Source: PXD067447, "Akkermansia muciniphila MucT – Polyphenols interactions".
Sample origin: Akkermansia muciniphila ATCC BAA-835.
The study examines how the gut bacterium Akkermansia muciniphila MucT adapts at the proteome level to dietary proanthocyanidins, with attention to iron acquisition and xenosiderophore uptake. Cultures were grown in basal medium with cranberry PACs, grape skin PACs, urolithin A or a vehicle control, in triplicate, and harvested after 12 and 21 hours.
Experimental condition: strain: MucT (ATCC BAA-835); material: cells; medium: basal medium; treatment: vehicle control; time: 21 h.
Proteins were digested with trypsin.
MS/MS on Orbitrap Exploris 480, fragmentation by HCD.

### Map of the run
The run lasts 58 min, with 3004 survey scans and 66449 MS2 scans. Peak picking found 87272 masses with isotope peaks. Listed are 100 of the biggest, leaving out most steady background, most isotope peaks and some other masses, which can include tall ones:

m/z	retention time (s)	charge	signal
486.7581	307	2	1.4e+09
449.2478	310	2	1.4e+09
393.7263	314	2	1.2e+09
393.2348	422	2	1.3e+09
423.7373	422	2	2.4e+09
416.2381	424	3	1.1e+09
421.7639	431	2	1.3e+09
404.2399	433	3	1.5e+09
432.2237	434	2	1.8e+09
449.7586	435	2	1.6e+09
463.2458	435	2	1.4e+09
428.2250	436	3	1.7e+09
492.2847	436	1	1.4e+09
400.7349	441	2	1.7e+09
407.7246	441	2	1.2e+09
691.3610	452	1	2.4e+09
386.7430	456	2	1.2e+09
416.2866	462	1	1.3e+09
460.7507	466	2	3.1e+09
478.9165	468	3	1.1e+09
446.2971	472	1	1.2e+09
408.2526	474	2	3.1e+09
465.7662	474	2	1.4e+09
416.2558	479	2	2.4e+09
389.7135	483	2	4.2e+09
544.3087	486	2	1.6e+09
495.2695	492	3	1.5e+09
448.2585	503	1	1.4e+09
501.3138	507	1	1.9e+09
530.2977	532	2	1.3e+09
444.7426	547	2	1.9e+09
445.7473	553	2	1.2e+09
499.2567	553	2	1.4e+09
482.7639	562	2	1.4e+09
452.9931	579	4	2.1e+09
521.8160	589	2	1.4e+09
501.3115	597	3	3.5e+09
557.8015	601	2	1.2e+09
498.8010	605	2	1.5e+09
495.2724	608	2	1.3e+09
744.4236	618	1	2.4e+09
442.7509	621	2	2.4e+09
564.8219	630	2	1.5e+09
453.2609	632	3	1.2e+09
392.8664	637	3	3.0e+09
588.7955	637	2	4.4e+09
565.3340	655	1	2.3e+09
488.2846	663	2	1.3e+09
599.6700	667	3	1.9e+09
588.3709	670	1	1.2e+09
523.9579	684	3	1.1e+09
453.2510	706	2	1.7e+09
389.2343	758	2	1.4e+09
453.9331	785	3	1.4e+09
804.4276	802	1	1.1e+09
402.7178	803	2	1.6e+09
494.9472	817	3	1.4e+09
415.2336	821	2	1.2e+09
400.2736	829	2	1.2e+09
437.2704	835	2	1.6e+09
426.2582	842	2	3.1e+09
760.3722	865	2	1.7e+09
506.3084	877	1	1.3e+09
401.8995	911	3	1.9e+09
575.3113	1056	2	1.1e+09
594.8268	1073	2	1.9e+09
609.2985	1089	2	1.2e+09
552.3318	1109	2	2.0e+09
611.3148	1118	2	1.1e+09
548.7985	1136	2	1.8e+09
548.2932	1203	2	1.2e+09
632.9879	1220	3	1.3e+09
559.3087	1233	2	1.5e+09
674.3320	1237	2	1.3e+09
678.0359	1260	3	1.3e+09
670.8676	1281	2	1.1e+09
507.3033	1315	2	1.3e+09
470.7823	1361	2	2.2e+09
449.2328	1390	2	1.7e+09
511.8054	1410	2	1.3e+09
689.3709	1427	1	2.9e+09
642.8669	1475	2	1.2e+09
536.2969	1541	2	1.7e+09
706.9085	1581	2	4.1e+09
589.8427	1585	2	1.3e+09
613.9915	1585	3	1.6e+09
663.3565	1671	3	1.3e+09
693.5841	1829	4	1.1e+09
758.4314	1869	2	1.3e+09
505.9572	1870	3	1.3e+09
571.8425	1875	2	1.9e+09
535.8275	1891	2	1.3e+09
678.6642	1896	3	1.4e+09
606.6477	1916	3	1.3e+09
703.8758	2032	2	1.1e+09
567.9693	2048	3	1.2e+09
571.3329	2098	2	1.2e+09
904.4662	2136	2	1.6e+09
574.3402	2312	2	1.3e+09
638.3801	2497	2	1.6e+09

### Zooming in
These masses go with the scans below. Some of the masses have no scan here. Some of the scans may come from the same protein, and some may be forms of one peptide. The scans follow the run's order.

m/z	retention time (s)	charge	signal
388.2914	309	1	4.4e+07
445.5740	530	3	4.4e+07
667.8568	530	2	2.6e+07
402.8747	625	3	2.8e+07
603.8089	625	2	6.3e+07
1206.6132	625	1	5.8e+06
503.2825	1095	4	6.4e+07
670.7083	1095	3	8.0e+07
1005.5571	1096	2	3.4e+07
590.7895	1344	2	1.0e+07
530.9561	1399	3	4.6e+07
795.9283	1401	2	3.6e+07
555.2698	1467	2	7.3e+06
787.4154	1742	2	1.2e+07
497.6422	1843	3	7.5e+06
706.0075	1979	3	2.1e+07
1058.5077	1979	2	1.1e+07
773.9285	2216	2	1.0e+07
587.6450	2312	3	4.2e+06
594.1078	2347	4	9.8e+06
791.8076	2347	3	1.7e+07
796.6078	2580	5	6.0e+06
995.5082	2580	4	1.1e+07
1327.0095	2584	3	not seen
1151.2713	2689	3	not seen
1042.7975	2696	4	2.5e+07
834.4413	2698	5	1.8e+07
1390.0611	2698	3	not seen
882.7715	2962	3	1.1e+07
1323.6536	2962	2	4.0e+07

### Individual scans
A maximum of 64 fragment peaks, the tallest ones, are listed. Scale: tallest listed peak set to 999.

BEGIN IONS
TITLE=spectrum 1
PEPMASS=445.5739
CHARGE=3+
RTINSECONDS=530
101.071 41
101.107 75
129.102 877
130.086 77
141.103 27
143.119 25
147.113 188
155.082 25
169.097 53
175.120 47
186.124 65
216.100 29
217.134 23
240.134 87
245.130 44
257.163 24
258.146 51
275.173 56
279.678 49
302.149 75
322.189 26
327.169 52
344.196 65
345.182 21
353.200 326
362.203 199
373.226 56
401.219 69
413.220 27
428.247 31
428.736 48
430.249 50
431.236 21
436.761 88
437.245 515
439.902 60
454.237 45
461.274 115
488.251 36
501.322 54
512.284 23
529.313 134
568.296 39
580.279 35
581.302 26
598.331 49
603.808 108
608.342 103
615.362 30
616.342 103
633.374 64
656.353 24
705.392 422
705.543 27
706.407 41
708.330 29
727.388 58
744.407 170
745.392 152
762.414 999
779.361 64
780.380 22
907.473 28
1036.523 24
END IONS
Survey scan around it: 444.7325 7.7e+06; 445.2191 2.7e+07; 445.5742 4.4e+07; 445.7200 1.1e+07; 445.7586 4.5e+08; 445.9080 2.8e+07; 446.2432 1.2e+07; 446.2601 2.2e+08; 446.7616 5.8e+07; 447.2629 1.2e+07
Leading candidate: KAVEKAQEEFR
Probability: 90%
Source protein: enoyl-[acyl-carrier-protein] reductase (Amuc_1190, B2URD0)
Peak annotations:
y1 +R 175.12
y2 +F 322.19
y4 +EE 580.28
y5 +Q 708.33
y6 +A 779.36
y7 +K 907.47
y7(2+) 454.24
y8 +E 1036.52
y9(2+) +V 568.30
y10(2+) +A 603.81
b4 428.25
b3-H2O(2+) 141.10
a1 101.11
precursor-NH3(3+) 439.90
imm(Q) 101.07
Likely also present: KGPFVSQK (2+), giving y1 147.11, b2 186.12, y2 275.17, y3 362.20, b4 430.25, y4 461.27, b5 529.31, y5 608.34, y6 705.39, b7 744.41, y7 762.41

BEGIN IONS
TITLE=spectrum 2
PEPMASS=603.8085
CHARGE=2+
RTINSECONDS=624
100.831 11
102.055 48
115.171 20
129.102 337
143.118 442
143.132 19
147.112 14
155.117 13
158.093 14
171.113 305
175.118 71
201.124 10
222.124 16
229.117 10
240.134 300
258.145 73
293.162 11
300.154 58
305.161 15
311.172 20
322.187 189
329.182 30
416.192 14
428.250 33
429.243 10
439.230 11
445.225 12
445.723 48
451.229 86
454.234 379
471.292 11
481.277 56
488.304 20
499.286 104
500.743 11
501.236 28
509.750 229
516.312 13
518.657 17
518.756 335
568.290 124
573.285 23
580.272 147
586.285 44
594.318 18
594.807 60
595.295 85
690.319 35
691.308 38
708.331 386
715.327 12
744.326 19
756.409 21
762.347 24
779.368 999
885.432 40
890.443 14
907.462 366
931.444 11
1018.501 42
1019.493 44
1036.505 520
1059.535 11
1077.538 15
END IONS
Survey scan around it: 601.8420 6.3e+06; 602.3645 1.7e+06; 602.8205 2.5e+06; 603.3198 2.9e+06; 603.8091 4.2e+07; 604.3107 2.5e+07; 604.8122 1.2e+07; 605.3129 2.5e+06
Compared with scan 1, this peptide measures about 128.10 Da lighter. The peaks in common include scan 1's y2, y4, y5, y6, y7, y7(2+), y8 and y9(2+). Moved by the same mass: scan 1's b4 to 300.15 (b3 here).
Leading candidate: AVEKAQEEFR
Probability: 99%
Source protein: enoyl-[acyl-carrier-protein] reductase (Amuc_1190, B2URD0)
Peak annotations:
y1 +R 175.12
y2 +F 322.19
y3 +E 451.23
y4 +E 580.27
y5 +Q 708.33
y6 +A 779.37
y7 +K 907.46
y7(2+) 454.23
y8 +E 1036.51
y8(2+) 518.76
y9(2+) +V 568.29
b2 +AV 171.11
b3 +E 300.15
b4 +K 428.25
b5 +A 499.29
b8 +QEE 885.43
y1-NH3 158.09
y2-NH3 305.16
y5-H2O 690.32
y5-NH3 691.31
y6-NH3 762.35
y7-NH3 890.44
y7-H2O(2+) 445.23
y7-NH3(2+) 445.72
y8-H2O 1018.50
y8-H2O(2+) 509.75
b5-H2O 481.28
a2 143.12
a5 471.29
precursor-H2O(2+) 594.81
precursor-NH3(2+) 595.30
internal VE-CO 201.12
internal VE 229.12
internal EK-H2O 240.13
internal EK 258.15
internal EKA-H2O 311.17
internal EKA 329.18
imm(E) 102.06

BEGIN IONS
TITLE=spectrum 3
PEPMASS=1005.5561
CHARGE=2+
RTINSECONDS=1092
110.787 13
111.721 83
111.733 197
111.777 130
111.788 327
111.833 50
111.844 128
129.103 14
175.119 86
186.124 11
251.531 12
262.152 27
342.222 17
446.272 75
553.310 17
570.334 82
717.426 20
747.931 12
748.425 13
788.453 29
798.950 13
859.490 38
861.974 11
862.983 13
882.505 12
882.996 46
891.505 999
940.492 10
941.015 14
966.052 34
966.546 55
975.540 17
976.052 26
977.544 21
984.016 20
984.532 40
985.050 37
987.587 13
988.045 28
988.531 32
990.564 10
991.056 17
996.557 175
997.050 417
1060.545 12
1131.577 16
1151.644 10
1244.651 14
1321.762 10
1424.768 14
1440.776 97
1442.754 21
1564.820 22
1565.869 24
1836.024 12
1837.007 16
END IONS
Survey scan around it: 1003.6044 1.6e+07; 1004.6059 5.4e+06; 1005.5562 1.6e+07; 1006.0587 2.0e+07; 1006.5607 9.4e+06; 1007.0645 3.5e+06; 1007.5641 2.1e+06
Leading candidate: LDGKRPVLASNAVGGESALR
Probability: 99%
Source protein: enoyl-[acyl-carrier-protein] reductase (Amuc_1190, B2URD0)
Peak annotations:
y1 +R 175.12
y4 +SAL 446.27
y11 1060.55
y12 +A 1131.58
y13 +L 1244.65
y15 +PV 1440.78
y16(2+) +R 798.95
y17(2+) +K 862.98
y18(2+) +G 891.51
b5 570.33
b11 1151.64
b13 +AV 1321.76
b16 +GGE 1564.82
b18(2+) +SA 861.97
b19 +L 1836.02
y18-H2O(2+) 882.51
y18-NH3(2+) 883.00
y19-NH3(2+) 940.49
b5-NH3 553.31
precursor-H2O(2+) 996.56
precursor-NH3(2+) 997.05
internal GK 186.12
internal GKR 342.22

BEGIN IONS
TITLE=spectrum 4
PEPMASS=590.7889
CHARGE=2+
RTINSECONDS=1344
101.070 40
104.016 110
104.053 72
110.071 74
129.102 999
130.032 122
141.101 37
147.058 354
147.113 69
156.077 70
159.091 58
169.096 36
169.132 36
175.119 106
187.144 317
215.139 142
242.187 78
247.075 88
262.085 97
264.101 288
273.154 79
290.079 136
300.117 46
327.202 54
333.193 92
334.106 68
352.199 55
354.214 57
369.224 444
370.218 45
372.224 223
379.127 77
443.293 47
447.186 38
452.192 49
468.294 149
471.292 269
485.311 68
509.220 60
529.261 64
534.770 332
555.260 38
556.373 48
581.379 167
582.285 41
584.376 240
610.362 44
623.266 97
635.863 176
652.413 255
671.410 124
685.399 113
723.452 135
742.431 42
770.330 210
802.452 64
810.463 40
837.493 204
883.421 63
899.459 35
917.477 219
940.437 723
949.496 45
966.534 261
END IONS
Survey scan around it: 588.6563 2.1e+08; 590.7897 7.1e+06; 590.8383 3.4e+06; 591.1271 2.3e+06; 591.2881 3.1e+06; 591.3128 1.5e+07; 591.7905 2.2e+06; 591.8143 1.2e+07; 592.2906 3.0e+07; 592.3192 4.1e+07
Leading candidate: SGKVVLSMDC[+71.0371]A
Probability: 75%
Source protein: enoyl-[acyl-carrier-protein] reductase (Amuc_1190, B2URD0), if the peptide is right
Peak annotations:
y2 +C[+71.0371]A 264.10
y3 +D 379.13
b3 +SGK 273.15
b4 +V 372.22
b5 +V 471.29
b6 +L 584.38
b7 +S 671.41
b8 +M 802.45
b9 +D 917.48
b4-H2O 354.21
b7-H2O(2+) 327.20
b9-H2O 899.46
internal SMD 334.11
imm(M) 104.05

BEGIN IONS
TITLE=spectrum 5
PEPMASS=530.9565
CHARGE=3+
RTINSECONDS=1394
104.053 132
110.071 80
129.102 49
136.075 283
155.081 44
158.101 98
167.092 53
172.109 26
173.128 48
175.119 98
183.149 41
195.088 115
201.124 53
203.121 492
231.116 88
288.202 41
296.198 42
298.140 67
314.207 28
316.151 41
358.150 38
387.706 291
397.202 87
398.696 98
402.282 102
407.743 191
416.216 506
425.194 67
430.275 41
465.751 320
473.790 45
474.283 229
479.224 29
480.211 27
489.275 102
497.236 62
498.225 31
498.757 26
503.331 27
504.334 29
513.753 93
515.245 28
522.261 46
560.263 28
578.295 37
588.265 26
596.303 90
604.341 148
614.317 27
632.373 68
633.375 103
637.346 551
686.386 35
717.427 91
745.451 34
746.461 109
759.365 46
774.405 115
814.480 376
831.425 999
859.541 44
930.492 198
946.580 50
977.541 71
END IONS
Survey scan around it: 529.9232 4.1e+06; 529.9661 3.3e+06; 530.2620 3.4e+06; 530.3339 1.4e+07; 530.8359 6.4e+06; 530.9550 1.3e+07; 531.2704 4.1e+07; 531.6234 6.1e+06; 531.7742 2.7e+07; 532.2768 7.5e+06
Leading candidate: QAVDTVYPLSDVRK
Probability: 90%
Source protein: enoyl-[acyl-carrier-protein] reductase (Amuc_1190, B2URD0)
Peak annotations:
y3 +VRK 402.28
y5 +SD 604.34
y6 +L 717.43
y7 +P 814.48
y7(2+) 407.74
y8 +Y 977.54
y8(2+) 489.28
b5 515.25
b6 +V 614.32
y1-H2O 129.10
b5-H2O 497.24
b5-NH3 498.23
b6-H2O 596.30
b7-H2O 759.37
a2 172.11
internal VDT-H2O 298.14
internal VDT 316.15
imm(Y) 136.08
Likely also present: MVGHYWLR (2+), giving y1 175.12, b2 231.12, y2 288.20, b4 425.19, y3 474.28, b5 588.27, y4 637.35, y5 774.41, y6 831.43, y7 930.49

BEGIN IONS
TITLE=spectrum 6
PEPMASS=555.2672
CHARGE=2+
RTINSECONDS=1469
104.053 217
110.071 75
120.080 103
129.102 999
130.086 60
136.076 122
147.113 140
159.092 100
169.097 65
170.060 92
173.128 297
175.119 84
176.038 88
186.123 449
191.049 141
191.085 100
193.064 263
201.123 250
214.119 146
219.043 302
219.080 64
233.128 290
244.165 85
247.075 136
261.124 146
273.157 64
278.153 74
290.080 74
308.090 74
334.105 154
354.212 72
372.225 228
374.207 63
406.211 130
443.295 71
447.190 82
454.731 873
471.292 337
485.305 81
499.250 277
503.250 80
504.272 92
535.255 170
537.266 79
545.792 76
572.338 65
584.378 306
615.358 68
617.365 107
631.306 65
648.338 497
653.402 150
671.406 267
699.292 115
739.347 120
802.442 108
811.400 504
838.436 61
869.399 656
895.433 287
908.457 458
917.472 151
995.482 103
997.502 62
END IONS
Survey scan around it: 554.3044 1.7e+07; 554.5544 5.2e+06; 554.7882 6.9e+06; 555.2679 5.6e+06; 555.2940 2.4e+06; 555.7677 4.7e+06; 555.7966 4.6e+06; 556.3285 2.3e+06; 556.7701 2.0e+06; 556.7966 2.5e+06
Leading candidate: SGKVVLSMDCA
Probability: 90%
Source protein: enoyl-[acyl-carrier-protein] reductase (Amuc_1190, B2URD0)
Peak annotations:
y2 +CA 193.06
y3 +D 308.09
b3 +SGK 273.16
b4 +V 372.23
b5 +V 471.29
b6 +L 584.38
b7 +S 671.41
b8 +M 802.44
b9 +D 917.47
y3-H2O 290.08
b4-H2O 354.21
b7-H2O 653.40
a5 443.30
imm(M) 104.05
Likely also present: ISPYLEQMK (2+), giving y1 147.11, b2 201.12, y2 278.15, y3 406.21, y4 535.26, y5 648.34, y6 811.40, y7 908.46, y8 995.48

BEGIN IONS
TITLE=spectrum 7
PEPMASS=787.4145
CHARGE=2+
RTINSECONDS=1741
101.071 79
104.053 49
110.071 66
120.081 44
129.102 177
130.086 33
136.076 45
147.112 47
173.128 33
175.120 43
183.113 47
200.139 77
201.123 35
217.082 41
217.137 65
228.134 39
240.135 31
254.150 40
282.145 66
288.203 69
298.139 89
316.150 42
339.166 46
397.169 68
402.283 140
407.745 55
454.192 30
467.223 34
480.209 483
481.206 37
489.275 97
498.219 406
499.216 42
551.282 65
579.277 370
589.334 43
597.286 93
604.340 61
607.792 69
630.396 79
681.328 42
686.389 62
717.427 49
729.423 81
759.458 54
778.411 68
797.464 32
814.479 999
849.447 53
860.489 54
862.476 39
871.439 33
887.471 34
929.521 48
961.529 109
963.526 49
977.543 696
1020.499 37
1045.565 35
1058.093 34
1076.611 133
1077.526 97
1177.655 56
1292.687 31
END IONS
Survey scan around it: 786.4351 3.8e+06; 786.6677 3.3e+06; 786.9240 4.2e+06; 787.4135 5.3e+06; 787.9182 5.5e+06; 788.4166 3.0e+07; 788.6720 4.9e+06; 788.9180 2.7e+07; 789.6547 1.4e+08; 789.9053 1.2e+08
Relative to scan 5, the neutral mass is about 17.03 Da lighter. Shared peaks include that scan's y3, y5, y6, y7, y7(2+), y8 and y8(2+). Shifted by that mass: scan 5's b5 to 498.22, b6 to 597.29.
Leading candidate: [-17.0265]-QAVDTVYPLSDVRK
Probability: 99%
Source protein: enoyl-[acyl-carrier-protein] reductase (Amuc_1190, B2URD0)
Peak annotations:
y1 +K 147.11
y3 +VR 402.28
y5 +SD 604.34
y6 +L 717.43
y7 +P 814.48
y7(2+) 407.75
y8 +Y 977.54
y8(2+) 489.28
y9 +V 1076.61
y10 +T 1177.66
y10(2+) 589.33
y11 +D 1292.69
b3 +[-17.0265]-QAV 282.15
b4 +D 397.17
b5 +T 498.22
b6 +V 597.29
y1-H2O 129.10
y1-NH3 130.09
b5-H2O 480.21
b6-H2O 579.28
a3 254.15
precursor-H2O(2+) 778.41
internal TV-CO 173.13
internal TV-H2O 183.11
internal TV 201.12
internal DT 217.08
internal VDT-H2O 298.14
internal VDT 316.15
imm(Q) 101.07
imm(Y) 136.08

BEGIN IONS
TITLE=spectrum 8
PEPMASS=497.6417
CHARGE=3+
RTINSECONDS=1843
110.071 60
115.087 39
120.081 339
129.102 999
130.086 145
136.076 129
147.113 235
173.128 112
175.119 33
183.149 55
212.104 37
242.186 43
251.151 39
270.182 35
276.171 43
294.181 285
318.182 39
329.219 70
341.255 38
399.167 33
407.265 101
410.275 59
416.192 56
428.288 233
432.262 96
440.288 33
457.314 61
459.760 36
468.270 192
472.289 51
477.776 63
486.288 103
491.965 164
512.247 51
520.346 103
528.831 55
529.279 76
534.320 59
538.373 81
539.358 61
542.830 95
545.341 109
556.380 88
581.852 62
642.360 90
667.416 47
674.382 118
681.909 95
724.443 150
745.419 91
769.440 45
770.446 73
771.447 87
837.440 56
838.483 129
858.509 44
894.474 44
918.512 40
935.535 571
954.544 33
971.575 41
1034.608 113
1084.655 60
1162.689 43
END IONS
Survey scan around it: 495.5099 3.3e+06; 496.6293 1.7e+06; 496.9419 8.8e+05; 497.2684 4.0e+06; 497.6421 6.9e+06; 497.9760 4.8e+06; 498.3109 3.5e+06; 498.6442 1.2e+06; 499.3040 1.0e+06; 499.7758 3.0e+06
Leading candidate: KSIKVPNGFLIFK
Probability: 99%
Source protein: enoyl-[acyl-carrier-protein] reductase (Amuc_1190, B2URD0)
Peak annotations:
y1 +K 147.11
y2 +F 294.18
y3 +I 407.27
y4 +L 520.35
y5 +F 667.42
y6 +G 724.44
y7 +N 838.48
y8 +P 935.54
y8(2+) 468.27
y9 +V 1034.61
y10 +K 1162.69
y10(2+) 581.85
y12(2+) +SI 681.91
b3 +KSI 329.22
b4 +K 457.31
b5 +V 556.38
b9 971.58
b9(2+) 486.29
b10 +L 1084.66
b10(2+) 542.83
y1-H2O 129.10
y1-NH3 130.09
y2-H2O 276.17
y8-NH3 918.51
y8-NH3(2+) 459.76
b4-NH3 440.29
b5-H2O 538.37
b5-NH3 539.36
b5-NH3(2+) 270.18
b9-NH3 954.54
b9-NH3(2+) 477.78
b10-NH3(2+) 534.32
precursor-NH3(3+) 491.97
internal PN 212.10
internal IK 242.19
internal GFL 318.18
internal IKV 341.26
internal PNGF 416.19
internal SIKV 428.29
internal PNGFL 529.28
internal PNGFLI 642.36
imm(F) 120.08

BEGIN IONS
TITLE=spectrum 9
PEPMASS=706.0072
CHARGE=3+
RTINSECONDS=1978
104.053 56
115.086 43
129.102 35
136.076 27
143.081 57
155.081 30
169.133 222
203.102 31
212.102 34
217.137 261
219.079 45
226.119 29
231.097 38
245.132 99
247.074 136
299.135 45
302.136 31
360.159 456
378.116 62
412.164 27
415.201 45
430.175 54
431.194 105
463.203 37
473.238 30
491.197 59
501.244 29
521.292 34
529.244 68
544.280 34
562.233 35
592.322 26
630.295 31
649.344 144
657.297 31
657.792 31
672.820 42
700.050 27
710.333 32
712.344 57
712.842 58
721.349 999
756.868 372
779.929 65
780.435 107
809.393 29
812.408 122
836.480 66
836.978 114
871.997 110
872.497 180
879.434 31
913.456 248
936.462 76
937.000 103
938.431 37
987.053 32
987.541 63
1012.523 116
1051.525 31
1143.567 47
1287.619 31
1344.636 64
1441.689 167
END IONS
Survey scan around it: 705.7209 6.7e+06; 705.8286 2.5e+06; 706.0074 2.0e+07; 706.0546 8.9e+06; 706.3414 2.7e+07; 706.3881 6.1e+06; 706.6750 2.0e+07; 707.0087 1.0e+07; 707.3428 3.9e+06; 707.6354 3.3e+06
Leading candidate: LMDMLAPGGSMVTYGAMSRK
Probability: 99%
Source protein: enoyl-[acyl-carrier-protein] reductase (Amuc_1190, B2URD0)
Peak annotations:
y5 592.32
y6 +G 649.34
y7 +Y 812.41
y8 +T 913.46
y9 +V 1012.52
y10 +M 1143.57
y12 +GS 1287.62
y13 +G 1344.64
y13(2+) 672.82
y14 +P 1441.69
y14(2+) 721.35
y15(2+) +A 756.87
b2 +LM 245.13
b3 +D 360.16
b4 +M 491.20
y1-H2O 129.10
y14-H2O(2+) 712.34
y14-NH3(2+) 712.84
a2 217.14
a4 463.20
internal PG 155.08
internal PGG 212.10
internal SM 219.08
internal APG 226.12
internal MD 247.07
internal PGGS 299.14
internal MDM 378.12
internal PGGSM 430.18
internal DMLA 431.19
internal PGGSMV 529.24
imm(M) 104.05
imm(Y) 136.08

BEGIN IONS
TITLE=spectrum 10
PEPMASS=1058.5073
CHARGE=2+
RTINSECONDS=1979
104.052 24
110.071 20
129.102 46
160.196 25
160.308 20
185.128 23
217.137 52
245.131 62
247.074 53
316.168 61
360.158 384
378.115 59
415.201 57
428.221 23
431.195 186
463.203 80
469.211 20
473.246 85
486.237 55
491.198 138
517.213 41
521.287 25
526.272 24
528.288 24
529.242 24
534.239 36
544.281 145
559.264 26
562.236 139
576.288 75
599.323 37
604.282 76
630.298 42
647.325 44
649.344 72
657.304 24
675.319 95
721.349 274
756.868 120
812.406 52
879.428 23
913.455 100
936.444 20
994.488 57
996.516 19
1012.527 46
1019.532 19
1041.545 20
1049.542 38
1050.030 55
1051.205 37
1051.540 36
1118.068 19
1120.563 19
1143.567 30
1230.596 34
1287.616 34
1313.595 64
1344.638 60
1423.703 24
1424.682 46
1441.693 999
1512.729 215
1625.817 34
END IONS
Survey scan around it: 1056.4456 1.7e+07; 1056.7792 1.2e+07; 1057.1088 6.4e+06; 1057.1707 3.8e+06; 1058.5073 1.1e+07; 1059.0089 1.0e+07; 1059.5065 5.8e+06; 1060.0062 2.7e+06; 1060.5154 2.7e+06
The same neutral mass as scan 9, at another charge and at about the same time. Recurring here: scan 9's y8, y9, y10, y12, y13, y14, y14(2+) and y15(2+).
Leading candidate: LMDMLAPGGSMVTYGAMSRK
Probability: 99%
Source protein: enoyl-[acyl-carrier-protein] reductase (Amuc_1190, B2URD0)
Peak annotations:
y4 521.29
y6 +GA 649.34
y7 +Y 812.41
y8 +T 913.46
y9 +V 1012.53
y10 +M 1143.57
y11 +S 1230.60
y12 +G 1287.62
y13 +G 1344.64
y14 +P 1441.69
y14(2+) 721.35
y15 +A 1512.73
y15(2+) 756.87
y16 +L 1625.82
y18(2+) +DM 936.44
b2 +LM 245.13
b3 +D 360.16
b4 +M 491.20
b5 +L 604.28
b6 +A 675.32
y1-H2O 129.10
b6-H2O 657.30
a2 217.14
a4 463.20
a5 576.29
a6 647.33
internal LA 185.13
internal MD 247.07
internal MLA 316.17
internal MDM 378.12
internal DMLA 431.20
internal PGGSMV 529.24
imm(M) 104.05

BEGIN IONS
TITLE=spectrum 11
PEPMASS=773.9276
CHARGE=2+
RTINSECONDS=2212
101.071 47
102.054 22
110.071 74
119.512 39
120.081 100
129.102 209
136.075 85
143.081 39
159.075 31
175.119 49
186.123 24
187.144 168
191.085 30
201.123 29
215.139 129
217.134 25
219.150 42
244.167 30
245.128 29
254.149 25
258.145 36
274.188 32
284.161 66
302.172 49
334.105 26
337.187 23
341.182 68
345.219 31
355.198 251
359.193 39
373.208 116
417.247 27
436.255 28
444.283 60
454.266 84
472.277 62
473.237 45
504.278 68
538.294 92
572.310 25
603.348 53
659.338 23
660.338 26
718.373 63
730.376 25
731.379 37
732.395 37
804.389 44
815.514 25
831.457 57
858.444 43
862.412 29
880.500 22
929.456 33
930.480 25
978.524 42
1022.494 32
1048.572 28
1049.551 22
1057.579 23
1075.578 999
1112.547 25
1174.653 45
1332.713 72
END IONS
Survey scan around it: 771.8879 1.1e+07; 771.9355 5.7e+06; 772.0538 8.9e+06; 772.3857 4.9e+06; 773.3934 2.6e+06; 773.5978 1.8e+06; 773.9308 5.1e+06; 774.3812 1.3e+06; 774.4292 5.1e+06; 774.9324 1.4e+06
Leading candidate: TLSAVPFLDVSAQAK
Probability: 99%
Source protein: O-antigen ligase-related domain-containing protein (Amuc_0168, B2ULW8)
Peak annotations:
y4 417.25
y5 +S 504.28
y6 +V 603.35
y7 +D 718.37
y8 +L 831.46
y9 +F 978.52
y10 +P 1075.58
y10(2+) 538.29
y11 +V 1174.65
y13 +SA 1332.71
b2 +TL 215.14
b3 +S 302.17
b4 +A 373.21
b5 +V 472.28
y1-H2O 129.10
y2-NH3 201.12
b3-H2O 284.16
b4-H2O 355.20
b5-H2O 454.27
a2 187.14
a5 444.28
internal SA 159.08
internal PF-CO 217.13
internal PF 245.13
internal SAV 258.15
internal PFLD 473.24
internal PFLDV 572.31
internal PFLDVS 659.34
imm(Q) 101.07
imm(F) 120.08

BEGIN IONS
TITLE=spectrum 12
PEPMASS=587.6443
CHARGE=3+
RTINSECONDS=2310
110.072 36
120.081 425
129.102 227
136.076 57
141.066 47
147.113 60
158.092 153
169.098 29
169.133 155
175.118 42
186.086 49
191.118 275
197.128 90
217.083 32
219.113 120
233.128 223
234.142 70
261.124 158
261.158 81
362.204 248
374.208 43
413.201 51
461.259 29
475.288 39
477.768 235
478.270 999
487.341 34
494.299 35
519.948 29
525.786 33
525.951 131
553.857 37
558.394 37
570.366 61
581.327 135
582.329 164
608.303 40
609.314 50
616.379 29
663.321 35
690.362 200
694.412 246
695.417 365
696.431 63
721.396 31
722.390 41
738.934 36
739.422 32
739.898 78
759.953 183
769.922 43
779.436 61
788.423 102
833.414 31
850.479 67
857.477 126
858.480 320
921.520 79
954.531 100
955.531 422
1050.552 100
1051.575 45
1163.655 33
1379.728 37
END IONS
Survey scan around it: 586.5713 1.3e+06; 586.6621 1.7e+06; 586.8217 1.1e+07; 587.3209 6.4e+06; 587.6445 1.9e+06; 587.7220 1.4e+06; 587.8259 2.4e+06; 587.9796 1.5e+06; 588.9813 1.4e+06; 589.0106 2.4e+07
Leading candidate: NAPVSEIEAAYEKLAR
Probability: 99%
Source protein: enoyl-[acyl-carrier-protein] reductase (Amuc_1190, B2URD0)
Peak annotations:
y1 +R 175.12
y4 +KLA 487.34
y5 +E 616.38
y6 +Y 779.44
y7 +A 850.48
y8 +A 921.52
y8(2+) 461.26
y9 +E 1050.55
y9(2+) 525.79
y10 +I 1163.66
y10(2+) 582.33
y12 +SE 1379.73
y12(2+) 690.36
y13(2+) +V 739.90
y14(2+) +P 788.42
y14(3+) 525.95
b2 +NA 186.09
a2 158.09
imm(Y) 136.08
Likely also present: FAPYLSFISK (2+), giving y1 147.11, b2 219.11, y4 494.30, y5 581.33, y6 694.41, y7 857.48, y8 954.53

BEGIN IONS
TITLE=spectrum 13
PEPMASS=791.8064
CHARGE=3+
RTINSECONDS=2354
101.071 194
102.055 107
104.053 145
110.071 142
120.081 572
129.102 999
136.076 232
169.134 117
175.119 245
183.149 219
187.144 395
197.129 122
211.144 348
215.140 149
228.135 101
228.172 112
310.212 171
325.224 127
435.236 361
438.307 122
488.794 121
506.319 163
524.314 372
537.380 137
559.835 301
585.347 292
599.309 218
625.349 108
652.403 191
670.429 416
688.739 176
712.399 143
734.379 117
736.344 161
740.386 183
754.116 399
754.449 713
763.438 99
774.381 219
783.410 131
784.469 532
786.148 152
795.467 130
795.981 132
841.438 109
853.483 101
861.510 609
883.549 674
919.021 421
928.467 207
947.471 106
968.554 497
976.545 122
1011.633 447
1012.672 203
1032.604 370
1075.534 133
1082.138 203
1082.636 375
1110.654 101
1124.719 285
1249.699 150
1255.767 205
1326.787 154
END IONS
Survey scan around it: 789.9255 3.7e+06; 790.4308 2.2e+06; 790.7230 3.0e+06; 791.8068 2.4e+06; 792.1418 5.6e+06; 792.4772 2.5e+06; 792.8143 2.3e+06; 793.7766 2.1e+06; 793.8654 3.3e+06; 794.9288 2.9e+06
Leading candidate: LPVKVDPVQAAMLKVNPLTALR
Probability: 99%
Source protein: enoyl-[acyl-carrier-protein] reductase (Amuc_1190, B2URD0)
Peak annotations:
y1 +R 175.12
y6 670.43
y7 +N 784.47
y8 +V 883.55
y9 +K 1011.63
y9(2+) 506.32
y10 +L 1124.72
y11 +M 1255.77
y12 +A 1326.79
y14(2+) +QA 763.44
y16(2+) +PV 861.51
y17(2+) +D 919.02
y18(2+) +V 968.55
y19(2+) +K 1032.60
y19(3+) 688.74
y20(2+) +V 1082.14
y21(3+) +P 754.12
b2 +LP 211.14
b3 +V 310.21
b4 +K 438.31
b5 +V 537.38
b6 +D 652.40
b9(2+) +PVQ 488.79
b10(2+) +A 524.31
b11(2+) +A 559.84
b12 +M 1249.70
b12(2+) 625.35
b15(2+) +LKV 795.47
y14-H2O(2+) 754.45
a2 183.15
internal PV-CO 169.13
internal LT-CO 187.14
internal PV 197.13
internal LT 215.14
internal VQ 228.14
internal VK 228.17
internal PVK 325.22
imm(Q) 101.07
imm(M) 104.05
y20(2+)+i 1082.64

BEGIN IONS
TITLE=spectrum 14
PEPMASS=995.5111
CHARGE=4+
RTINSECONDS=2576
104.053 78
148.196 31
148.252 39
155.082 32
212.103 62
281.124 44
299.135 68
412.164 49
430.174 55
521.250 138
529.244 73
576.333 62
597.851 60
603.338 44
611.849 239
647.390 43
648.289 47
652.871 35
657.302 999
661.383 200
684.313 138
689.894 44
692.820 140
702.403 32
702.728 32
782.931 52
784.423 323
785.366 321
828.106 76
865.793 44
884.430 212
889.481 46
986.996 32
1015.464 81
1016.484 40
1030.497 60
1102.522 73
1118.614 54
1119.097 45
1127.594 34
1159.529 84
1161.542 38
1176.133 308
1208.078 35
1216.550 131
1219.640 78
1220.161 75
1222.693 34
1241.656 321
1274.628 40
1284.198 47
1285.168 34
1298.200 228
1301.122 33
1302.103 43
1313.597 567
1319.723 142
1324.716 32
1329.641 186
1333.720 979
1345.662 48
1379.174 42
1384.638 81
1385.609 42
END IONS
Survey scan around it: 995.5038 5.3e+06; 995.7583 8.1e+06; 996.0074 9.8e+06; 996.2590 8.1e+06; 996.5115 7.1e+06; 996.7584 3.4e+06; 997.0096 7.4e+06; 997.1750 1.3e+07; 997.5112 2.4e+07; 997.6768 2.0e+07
Leading candidate: LDGKRPVLASNAVGGESALRLMDMLAPGGSMVTYGAMSR
Probability: 99%
Source protein: enoyl-[acyl-carrier-protein] reductase (Amuc_1190, B2URD0)
Peak annotations:
y5 521.25
y6 +Y 684.31
y7 +T 785.37
y8 +V 884.43
y9 +M 1015.46
y10 +S 1102.52
y11 +G 1159.53
y12 +G 1216.55
y13 +P 1313.60
y13(2+) 657.30
y14 +A 1384.64
y14(2+) 692.82
y23(2+) 1208.08
y25(2+) +GE 1301.12
y26(2+) +G 1329.64
y27(2+) +V 1379.17
b11(2+) 576.33
b12 +A 1222.69
b12(2+) 611.85
b13(2+) +V 661.38
b14(2+) +G 689.89
b16(2+) +GE 782.93
b21(3+) 702.40
b22(2+) +M 1118.61
b23(2+) +D 1176.13
b23(3+) 784.42
b24(2+) +M 1241.66
b24(3+) 828.11
b25(2+) +L 1298.20
b25(3+) 865.79
b26(2+) +A 1333.72
b26(3+) 889.48
y13-H2O(2+) 648.29
b12-NH3(2+) 603.34
b13-NH3(2+) 652.87
b26-H2O(2+) 1324.72
internal PG 155.08
internal PGG 212.10
internal PGGS 299.14
internal PGGSM 430.17
internal PGGSMV 529.24
imm(M) 104.05

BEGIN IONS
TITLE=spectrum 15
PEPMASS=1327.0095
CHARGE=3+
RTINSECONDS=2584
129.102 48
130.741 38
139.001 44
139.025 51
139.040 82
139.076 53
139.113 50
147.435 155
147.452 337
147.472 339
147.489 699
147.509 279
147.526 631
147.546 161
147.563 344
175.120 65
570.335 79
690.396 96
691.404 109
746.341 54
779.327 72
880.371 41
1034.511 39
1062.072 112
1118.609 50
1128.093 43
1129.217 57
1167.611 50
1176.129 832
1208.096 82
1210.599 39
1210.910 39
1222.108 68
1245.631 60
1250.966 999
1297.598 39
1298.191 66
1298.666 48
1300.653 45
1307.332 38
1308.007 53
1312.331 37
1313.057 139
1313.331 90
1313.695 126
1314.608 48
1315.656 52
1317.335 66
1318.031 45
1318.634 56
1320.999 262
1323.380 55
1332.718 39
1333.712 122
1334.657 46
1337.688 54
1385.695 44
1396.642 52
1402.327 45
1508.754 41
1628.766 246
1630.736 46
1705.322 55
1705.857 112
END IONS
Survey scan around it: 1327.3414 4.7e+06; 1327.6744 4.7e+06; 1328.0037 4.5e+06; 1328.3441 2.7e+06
Same neutral mass as scan 14, in a different charge state and at about the same time. The peaks in common include scan 14's b22(2+), b23(2+), b25(2+), b26(2+) and y23(2+).
Leading candidate: LDGKRPVLASNAVGGESALRLMDMLAPGGSMVTYGAMSR
Probability: 60%
Source protein: enoyl-[acyl-carrier-protein] reductase (Amuc_1190, B2URD0), if the peptide is right
Peak annotations:
y1 +R 175.12
y16 1628.77
y23(2+) 1208.10
y34(2+) 1705.32
y37(3+) +GKR 1250.97
b5 570.34
b22(2+) 1118.61
b23(2+) +D 1176.13
b25(2+) +ML 1298.19
b26(2+) +A 1333.71
b18-NH3 1705.86
b23-NH3(2+) 1167.61
precursor-H2O(3+) 1321.00

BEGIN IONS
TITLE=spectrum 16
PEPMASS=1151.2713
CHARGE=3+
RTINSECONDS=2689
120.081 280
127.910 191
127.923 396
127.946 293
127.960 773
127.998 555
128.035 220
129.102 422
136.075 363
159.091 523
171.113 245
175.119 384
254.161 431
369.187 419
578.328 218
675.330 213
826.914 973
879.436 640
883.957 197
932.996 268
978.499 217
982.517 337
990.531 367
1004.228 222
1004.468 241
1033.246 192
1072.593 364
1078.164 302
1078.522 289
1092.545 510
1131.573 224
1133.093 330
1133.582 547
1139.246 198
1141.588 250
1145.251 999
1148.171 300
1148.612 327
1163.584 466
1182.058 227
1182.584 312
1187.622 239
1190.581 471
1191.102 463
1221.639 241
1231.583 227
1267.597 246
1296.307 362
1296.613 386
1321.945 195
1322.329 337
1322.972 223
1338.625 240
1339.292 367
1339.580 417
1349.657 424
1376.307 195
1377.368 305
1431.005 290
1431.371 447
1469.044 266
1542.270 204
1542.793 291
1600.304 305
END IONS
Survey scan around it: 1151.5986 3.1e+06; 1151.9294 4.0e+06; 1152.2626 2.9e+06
Leading candidate: RPDELRDELTALGADLVVGEDDGDVVKNTLAR
Probability: 90%
Source protein: enoyl-[acyl-carrier-protein] reductase (Amuc_1190, B2URD0)
Peak annotations:
y1 +R 175.12
y10 1072.59
y11 +D 1187.62
y29(2+) 1542.27
b2 +RP 254.16
b3 +D 369.19
b15(2+) 826.91
b17(2+) +LV 933.00
b18(2+) +V 982.52
b21(2+) +GED 1133.09
b22(2+) +D 1190.58
b22-NH3(2+) 1182.06
b24-H2O(2+) 1267.60
precursor-H2O(3+) 1145.25

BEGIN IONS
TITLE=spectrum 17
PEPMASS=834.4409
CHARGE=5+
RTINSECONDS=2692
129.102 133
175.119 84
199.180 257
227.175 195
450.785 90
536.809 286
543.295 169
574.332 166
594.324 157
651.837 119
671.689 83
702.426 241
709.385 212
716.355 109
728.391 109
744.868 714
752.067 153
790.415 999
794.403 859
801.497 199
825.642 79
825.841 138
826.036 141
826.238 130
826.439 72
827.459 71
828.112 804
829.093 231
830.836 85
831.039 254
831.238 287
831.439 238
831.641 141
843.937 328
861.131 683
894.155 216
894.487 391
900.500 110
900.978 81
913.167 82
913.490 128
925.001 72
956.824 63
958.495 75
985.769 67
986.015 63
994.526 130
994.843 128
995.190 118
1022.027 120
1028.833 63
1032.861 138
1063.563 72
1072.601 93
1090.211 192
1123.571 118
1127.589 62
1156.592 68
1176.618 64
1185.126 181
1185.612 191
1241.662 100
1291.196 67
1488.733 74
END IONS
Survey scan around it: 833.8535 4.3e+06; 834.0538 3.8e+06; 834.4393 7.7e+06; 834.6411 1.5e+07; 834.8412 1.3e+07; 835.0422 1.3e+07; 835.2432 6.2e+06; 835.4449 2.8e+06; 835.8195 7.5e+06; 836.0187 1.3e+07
Relative to scan 16, the neutral mass is about 716.38 Da heavier. Shared peaks include scan 16's y1. Shifted by that mass, divided by the ion's charge: that scan's b15(2+) to 1185.13 (b21(2+) here), b17(2+) to 1291.20 (b23(2+) here).
Leading candidate: TVNFVRRPDELRDELTALGADLVVGEDDGDVVKNTLAR
Probability: 90%
Source protein: enoyl-[acyl-carrier-protein] reductase (Amuc_1190, B2URD0)
Peak annotations:
y1 +R 175.12
y5 574.33
y6 +K 702.43
y7 +V 801.50
y8(2+) +V 450.79
y10(2+) +GD 536.81
y11(2+) +D 594.32
y12(2+) +D 651.84
y13(2+) +E 716.36
y14 +G 1488.73
y14(2+) 744.87
y15(2+) +V 794.40
y16(2+) +V 843.94
y20(2+) 1022.03
b9(2+) 543.30
b17(3+) 671.69
b18(2+) +L 1063.56
b18(3+) 709.39
b19(3+) +G 728.39
b20(3+) +A 752.07
b21(2+) +D 1185.13
b21(3+) 790.42
b22(2+) +L 1241.66
b22(3+) 828.11
b23(2+) +V 1291.20
b23(3+) 861.13
b24(3+) +V 894.16
b25(3+) +G 913.17
b27(3+) +ED 994.53
b28(3+) +D 1032.86
b30(3+) +GD 1090.21
precursor-H2O(5+) 830.84
precursor-NH3(5+) 831.04
precursor-NH3(5+)+i 831.24
precursor-NH3(5+)+2i 831.44
precursor-NH3(5+)+3i 831.64
b24(3+)+i 894.49

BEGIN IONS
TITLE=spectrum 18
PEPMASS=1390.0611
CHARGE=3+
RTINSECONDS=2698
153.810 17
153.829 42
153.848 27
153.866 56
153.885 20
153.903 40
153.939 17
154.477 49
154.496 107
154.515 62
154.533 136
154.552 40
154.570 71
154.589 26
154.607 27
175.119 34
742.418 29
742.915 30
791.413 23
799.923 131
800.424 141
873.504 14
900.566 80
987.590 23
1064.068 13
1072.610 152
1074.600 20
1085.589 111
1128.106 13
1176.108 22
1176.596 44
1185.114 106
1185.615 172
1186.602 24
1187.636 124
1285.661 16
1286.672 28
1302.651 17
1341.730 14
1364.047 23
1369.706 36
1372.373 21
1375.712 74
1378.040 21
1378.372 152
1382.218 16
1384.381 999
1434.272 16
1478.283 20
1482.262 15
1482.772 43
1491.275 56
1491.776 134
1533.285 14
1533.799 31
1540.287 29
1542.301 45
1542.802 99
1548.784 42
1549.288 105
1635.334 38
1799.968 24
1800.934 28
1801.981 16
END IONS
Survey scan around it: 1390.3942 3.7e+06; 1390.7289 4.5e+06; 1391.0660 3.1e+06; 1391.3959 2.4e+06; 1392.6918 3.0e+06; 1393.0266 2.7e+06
Relative to scan 16, this peptide measures about 716.37 Da heavier. The peaks in common include that scan's y1, y10, y11 and y29(2+). Shifted by that mass, divided by the ion's charge: scan 16's b15(2+) to 1185.11 (b21(2+) here), b21(2+) to 1491.28 (b27(2+) here), b22(2+) to 1548.78 (b28(2+) here).
Leading candidate: TVNFVRRPDELRDELTALGADLVVGEDDGDVVKNTLAR
Probability: 90%
Source protein: enoyl-[acyl-carrier-protein] reductase (Amuc_1190, B2URD0)
Peak annotations:
y1 +R 175.12
y8 900.57
y10 +GD 1072.61
y11 +D 1187.64
y12 +D 1302.65
y17 1799.97
y25(2+) 1285.66
y29(2+) 1542.30
b7 873.50
b9 +PD 1085.59
b12(2+) +ELR 742.42
b13(2+) +D 799.92
b21(2+) 1185.11
b27(2+) 1491.28
b28(2+) +D 1548.78
y29-H2O(2+) 1533.29
y29-NH3(2+) 1533.80
b13-NH3(2+) 791.41
b21-H2O(2+) 1176.11
b21-NH3(2+) 1176.60
b27-H2O(2+) 1482.26
b27-NH3(2+) 1482.77
b28-NH3(2+) 1540.29
precursor-NH3(3+) 1384.38
b12(2+)+i 742.92
b13(2+)+i 800.42
b21(2+)+i 1185.62
b27(2+)+i 1491.78
y29(2+)+i 1542.80
b28(2+)+i 1549.29

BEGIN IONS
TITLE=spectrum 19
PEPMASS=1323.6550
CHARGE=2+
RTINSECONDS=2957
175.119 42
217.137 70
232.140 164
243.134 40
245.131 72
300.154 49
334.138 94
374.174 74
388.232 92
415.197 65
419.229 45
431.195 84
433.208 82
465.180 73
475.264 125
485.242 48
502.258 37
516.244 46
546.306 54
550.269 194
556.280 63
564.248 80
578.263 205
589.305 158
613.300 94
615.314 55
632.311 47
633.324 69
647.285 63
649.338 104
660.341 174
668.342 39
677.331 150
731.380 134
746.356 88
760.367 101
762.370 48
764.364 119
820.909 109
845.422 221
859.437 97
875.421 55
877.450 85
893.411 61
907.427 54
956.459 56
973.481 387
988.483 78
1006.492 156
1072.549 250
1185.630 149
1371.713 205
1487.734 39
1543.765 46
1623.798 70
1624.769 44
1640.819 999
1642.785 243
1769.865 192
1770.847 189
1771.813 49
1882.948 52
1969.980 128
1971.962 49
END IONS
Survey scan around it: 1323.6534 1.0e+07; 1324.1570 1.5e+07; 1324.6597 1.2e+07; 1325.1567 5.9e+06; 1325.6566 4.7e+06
Leading candidate: MLEGFVSLEPGDWLVQNAANSGVGR
Probability: 99%
Source protein: enoyl-[acyl-carrier-protein] reductase (Amuc_1190, B2URD0)
Peak annotations:
y1 +R 175.12
y2 +G 232.14
y4 +GV 388.23
y5 +S 475.26
y6 +N 589.31
y7 +A 660.34
y8 +A 731.38
y9 +N 845.42
y10 +Q 973.48
y11 +V 1072.55
y12 +L 1185.63
y13 +W 1371.71
y15 +GD 1543.77
y16 +P 1640.82
y16(2+) 820.91
y17 +E 1769.87
y18 +L 1882.95
y19 +S 1969.98
b2 +ML 245.13
b3 +E 374.17
b4 +G 431.20
b5 +F 578.26
b6 +V 677.33
b7 +S 764.36
b8 +L 877.45
b9 +E 1006.49
y10-NH3 956.46
y16-NH3 1623.80
b7-H2O 746.36
b8-H2O 859.44
b9-H2O 988.48
a2 217.14
a5 550.27
a6 649.34
internal LE 243.13
internal LEG 300.15
internal EGF 334.14
internal DWL 415.20
internal EGFV 433.21
internal PGDWLV 668.34

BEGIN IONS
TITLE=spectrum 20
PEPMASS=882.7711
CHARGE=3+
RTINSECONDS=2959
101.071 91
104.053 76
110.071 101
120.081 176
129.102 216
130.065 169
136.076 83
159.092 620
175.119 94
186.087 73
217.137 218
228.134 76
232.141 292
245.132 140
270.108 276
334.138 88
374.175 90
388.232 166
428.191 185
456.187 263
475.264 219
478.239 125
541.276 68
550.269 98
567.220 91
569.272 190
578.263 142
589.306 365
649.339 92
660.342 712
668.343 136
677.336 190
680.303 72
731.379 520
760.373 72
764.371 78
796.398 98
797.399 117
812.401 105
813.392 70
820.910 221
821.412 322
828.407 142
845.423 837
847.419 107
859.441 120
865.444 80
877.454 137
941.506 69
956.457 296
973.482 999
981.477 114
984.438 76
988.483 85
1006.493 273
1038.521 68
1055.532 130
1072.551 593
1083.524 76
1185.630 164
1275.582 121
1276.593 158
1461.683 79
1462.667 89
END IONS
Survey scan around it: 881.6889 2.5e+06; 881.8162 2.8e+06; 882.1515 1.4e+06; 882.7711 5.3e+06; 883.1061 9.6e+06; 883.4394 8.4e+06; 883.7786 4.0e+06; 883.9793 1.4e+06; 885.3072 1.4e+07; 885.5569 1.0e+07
Same neutral mass as scan 19, at another charge and at about the same time. The peaks in common include scan 19's y6, y7, y8, y9, y10, y11, y12 and y16(2+).
Leading candidate: MLEGFVSLEPGDWLVQNAANSGVGR
Probability: 99%
Source protein: enoyl-[acyl-carrier-protein] reductase (Amuc_1190, B2URD0)
Peak annotations:
y1 +R 175.12
y2 +G 232.14
y4 +GV 388.23
y5 +S 475.26
y6 +N 589.31
y7 +A 660.34
y8 +A 731.38
y9 +N 845.42
y10 +Q 973.48
y11 +V 1072.55
y12 +L 1185.63
y16(2+) 820.91
b2 +ML 245.13
b3 +E 374.18
b5 +GF 578.26
b6 +V 677.34
b7 +S 764.37
b8 +L 877.45
b9 +E 1006.49
b12 +PGD 1275.58
b13 +W 1461.68
y9-NH3 828.41
y10-NH3 956.46
y10-H2O(2+) 478.24
y11-NH3 1055.53
y16-NH3(2+) 812.40
b8-H2O 859.44
b9-H2O 988.48
a2 217.14
a5 550.27
a6 649.34
internal NA 186.09
internal VQ 228.13
internal PGD 270.11
internal EGF 334.14
internal PGDW 456.19
internal PGDWL 569.27
internal PGDWLV 668.34
imm(Q) 101.07
imm(M) 104.05
imm(F) 120.08
imm(W) 159.09
y16(2+)+i 821.41
b12+i 1276.59

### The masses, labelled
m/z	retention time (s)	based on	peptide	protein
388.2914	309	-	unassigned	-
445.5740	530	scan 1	KAVEKAQEEFR	enoyl-[acyl-carrier-protein] reductase (B2URD0)
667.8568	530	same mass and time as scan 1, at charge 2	KAVEKAQEEFR	enoyl-[acyl-carrier-protein] reductase (B2URD0)
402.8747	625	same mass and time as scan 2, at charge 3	AVEKAQEEFR	enoyl-[acyl-carrier-protein] reductase (B2URD0)
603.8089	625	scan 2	AVEKAQEEFR	enoyl-[acyl-carrier-protein] reductase (B2URD0)
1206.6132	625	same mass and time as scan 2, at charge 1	AVEKAQEEFR	enoyl-[acyl-carrier-protein] reductase (B2URD0)
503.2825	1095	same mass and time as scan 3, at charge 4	LDGKRPVLASNAVGGESALR	enoyl-[acyl-carrier-protein] reductase (B2URD0)
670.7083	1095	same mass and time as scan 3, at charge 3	LDGKRPVLASNAVGGESALR	enoyl-[acyl-carrier-protein] reductase (B2URD0)
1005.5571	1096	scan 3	LDGKRPVLASNAVGGESALR	enoyl-[acyl-carrier-protein] reductase (B2URD0)
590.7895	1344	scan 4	SGKVVLSMDC[+71.0371]A (uncertain)	enoyl-[acyl-carrier-protein] reductase (B2URD0), if the peptide is right
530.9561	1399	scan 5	QAVDTVYPLSDVRK	enoyl-[acyl-carrier-protein] reductase (B2URD0)
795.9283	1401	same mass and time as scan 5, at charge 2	QAVDTVYPLSDVRK	enoyl-[acyl-carrier-protein] reductase (B2URD0)
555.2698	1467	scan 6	SGKVVLSMDCA	enoyl-[acyl-carrier-protein] reductase (B2URD0)
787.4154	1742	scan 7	[-17.0265]-QAVDTVYPLSDVRK	enoyl-[acyl-carrier-protein] reductase (B2URD0)
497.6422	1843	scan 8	KSIKVPNGFLIFK	enoyl-[acyl-carrier-protein] reductase (B2URD0)
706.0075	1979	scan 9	LMDMLAPGGSMVTYGAMSRK	enoyl-[acyl-carrier-protein] reductase (B2URD0)
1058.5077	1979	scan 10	LMDMLAPGGSMVTYGAMSRK	enoyl-[acyl-carrier-protein] reductase (B2URD0)
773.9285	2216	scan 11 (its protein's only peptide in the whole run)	TLSAVPFLDVSAQAK	O-antigen ligase-related domain-containing protein (B2ULW8) (rests on one peptide)
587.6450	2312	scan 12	NAPVSEIEAAYEKLAR	enoyl-[acyl-carrier-protein] reductase (B2URD0)
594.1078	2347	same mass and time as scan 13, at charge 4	LPVKVDPVQAAMLKVNPLTALR	enoyl-[acyl-carrier-protein] reductase (B2URD0)
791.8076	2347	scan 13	LPVKVDPVQAAMLKVNPLTALR	enoyl-[acyl-carrier-protein] reductase (B2URD0)
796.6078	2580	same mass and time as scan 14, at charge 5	LDGKRPVLASNAVGGESALRLMDMLAPGGSMVTYGAMSR	enoyl-[acyl-carrier-protein] reductase (B2URD0)
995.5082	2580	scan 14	LDGKRPVLASNAVGGESALRLMDMLAPGGSMVTYGAMSR	enoyl-[acyl-carrier-protein] reductase (B2URD0)
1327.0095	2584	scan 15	LDGKRPVLASNAVGGESALRLMDMLAPGGSMVTYGAMSR (uncertain)	enoyl-[acyl-carrier-protein] reductase (B2URD0), if the peptide is right
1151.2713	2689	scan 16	RPDELRDELTALGADLVVGEDDGDVVKNTLAR	enoyl-[acyl-carrier-protein] reductase (B2URD0)
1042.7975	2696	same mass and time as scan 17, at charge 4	TVNFVRRPDELRDELTALGADLVVGEDDGDVVKNTLAR	enoyl-[acyl-carrier-protein] reductase (B2URD0)
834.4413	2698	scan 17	TVNFVRRPDELRDELTALGADLVVGEDDGDVVKNTLAR	enoyl-[acyl-carrier-protein] reductase (B2URD0)
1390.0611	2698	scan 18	TVNFVRRPDELRDELTALGADLVVGEDDGDVVKNTLAR	enoyl-[acyl-carrier-protein] reductase (B2URD0)
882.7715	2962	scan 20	MLEGFVSLEPGDWLVQNAANSGVGR	enoyl-[acyl-carrier-protein] reductase (B2URD0)
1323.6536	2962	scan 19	MLEGFVSLEPGDWLVQNAANSGVGR	enoyl-[acyl-carrier-protein] reductase (B2URD0)

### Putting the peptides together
- Scans 1, 2, 3, 5, 6, 7, 8, 9, 10, 12, 13, 14, 16, 17, 18, 19 and 20: 13 peptides of enoyl-[acyl-carrier-protein] reductase (Amuc_1190, B2URD0). These scans cover residues 112-158, 171-260, 275-290 and 299-333 of its 333 residues. Scans 4 and 15 may belong here too.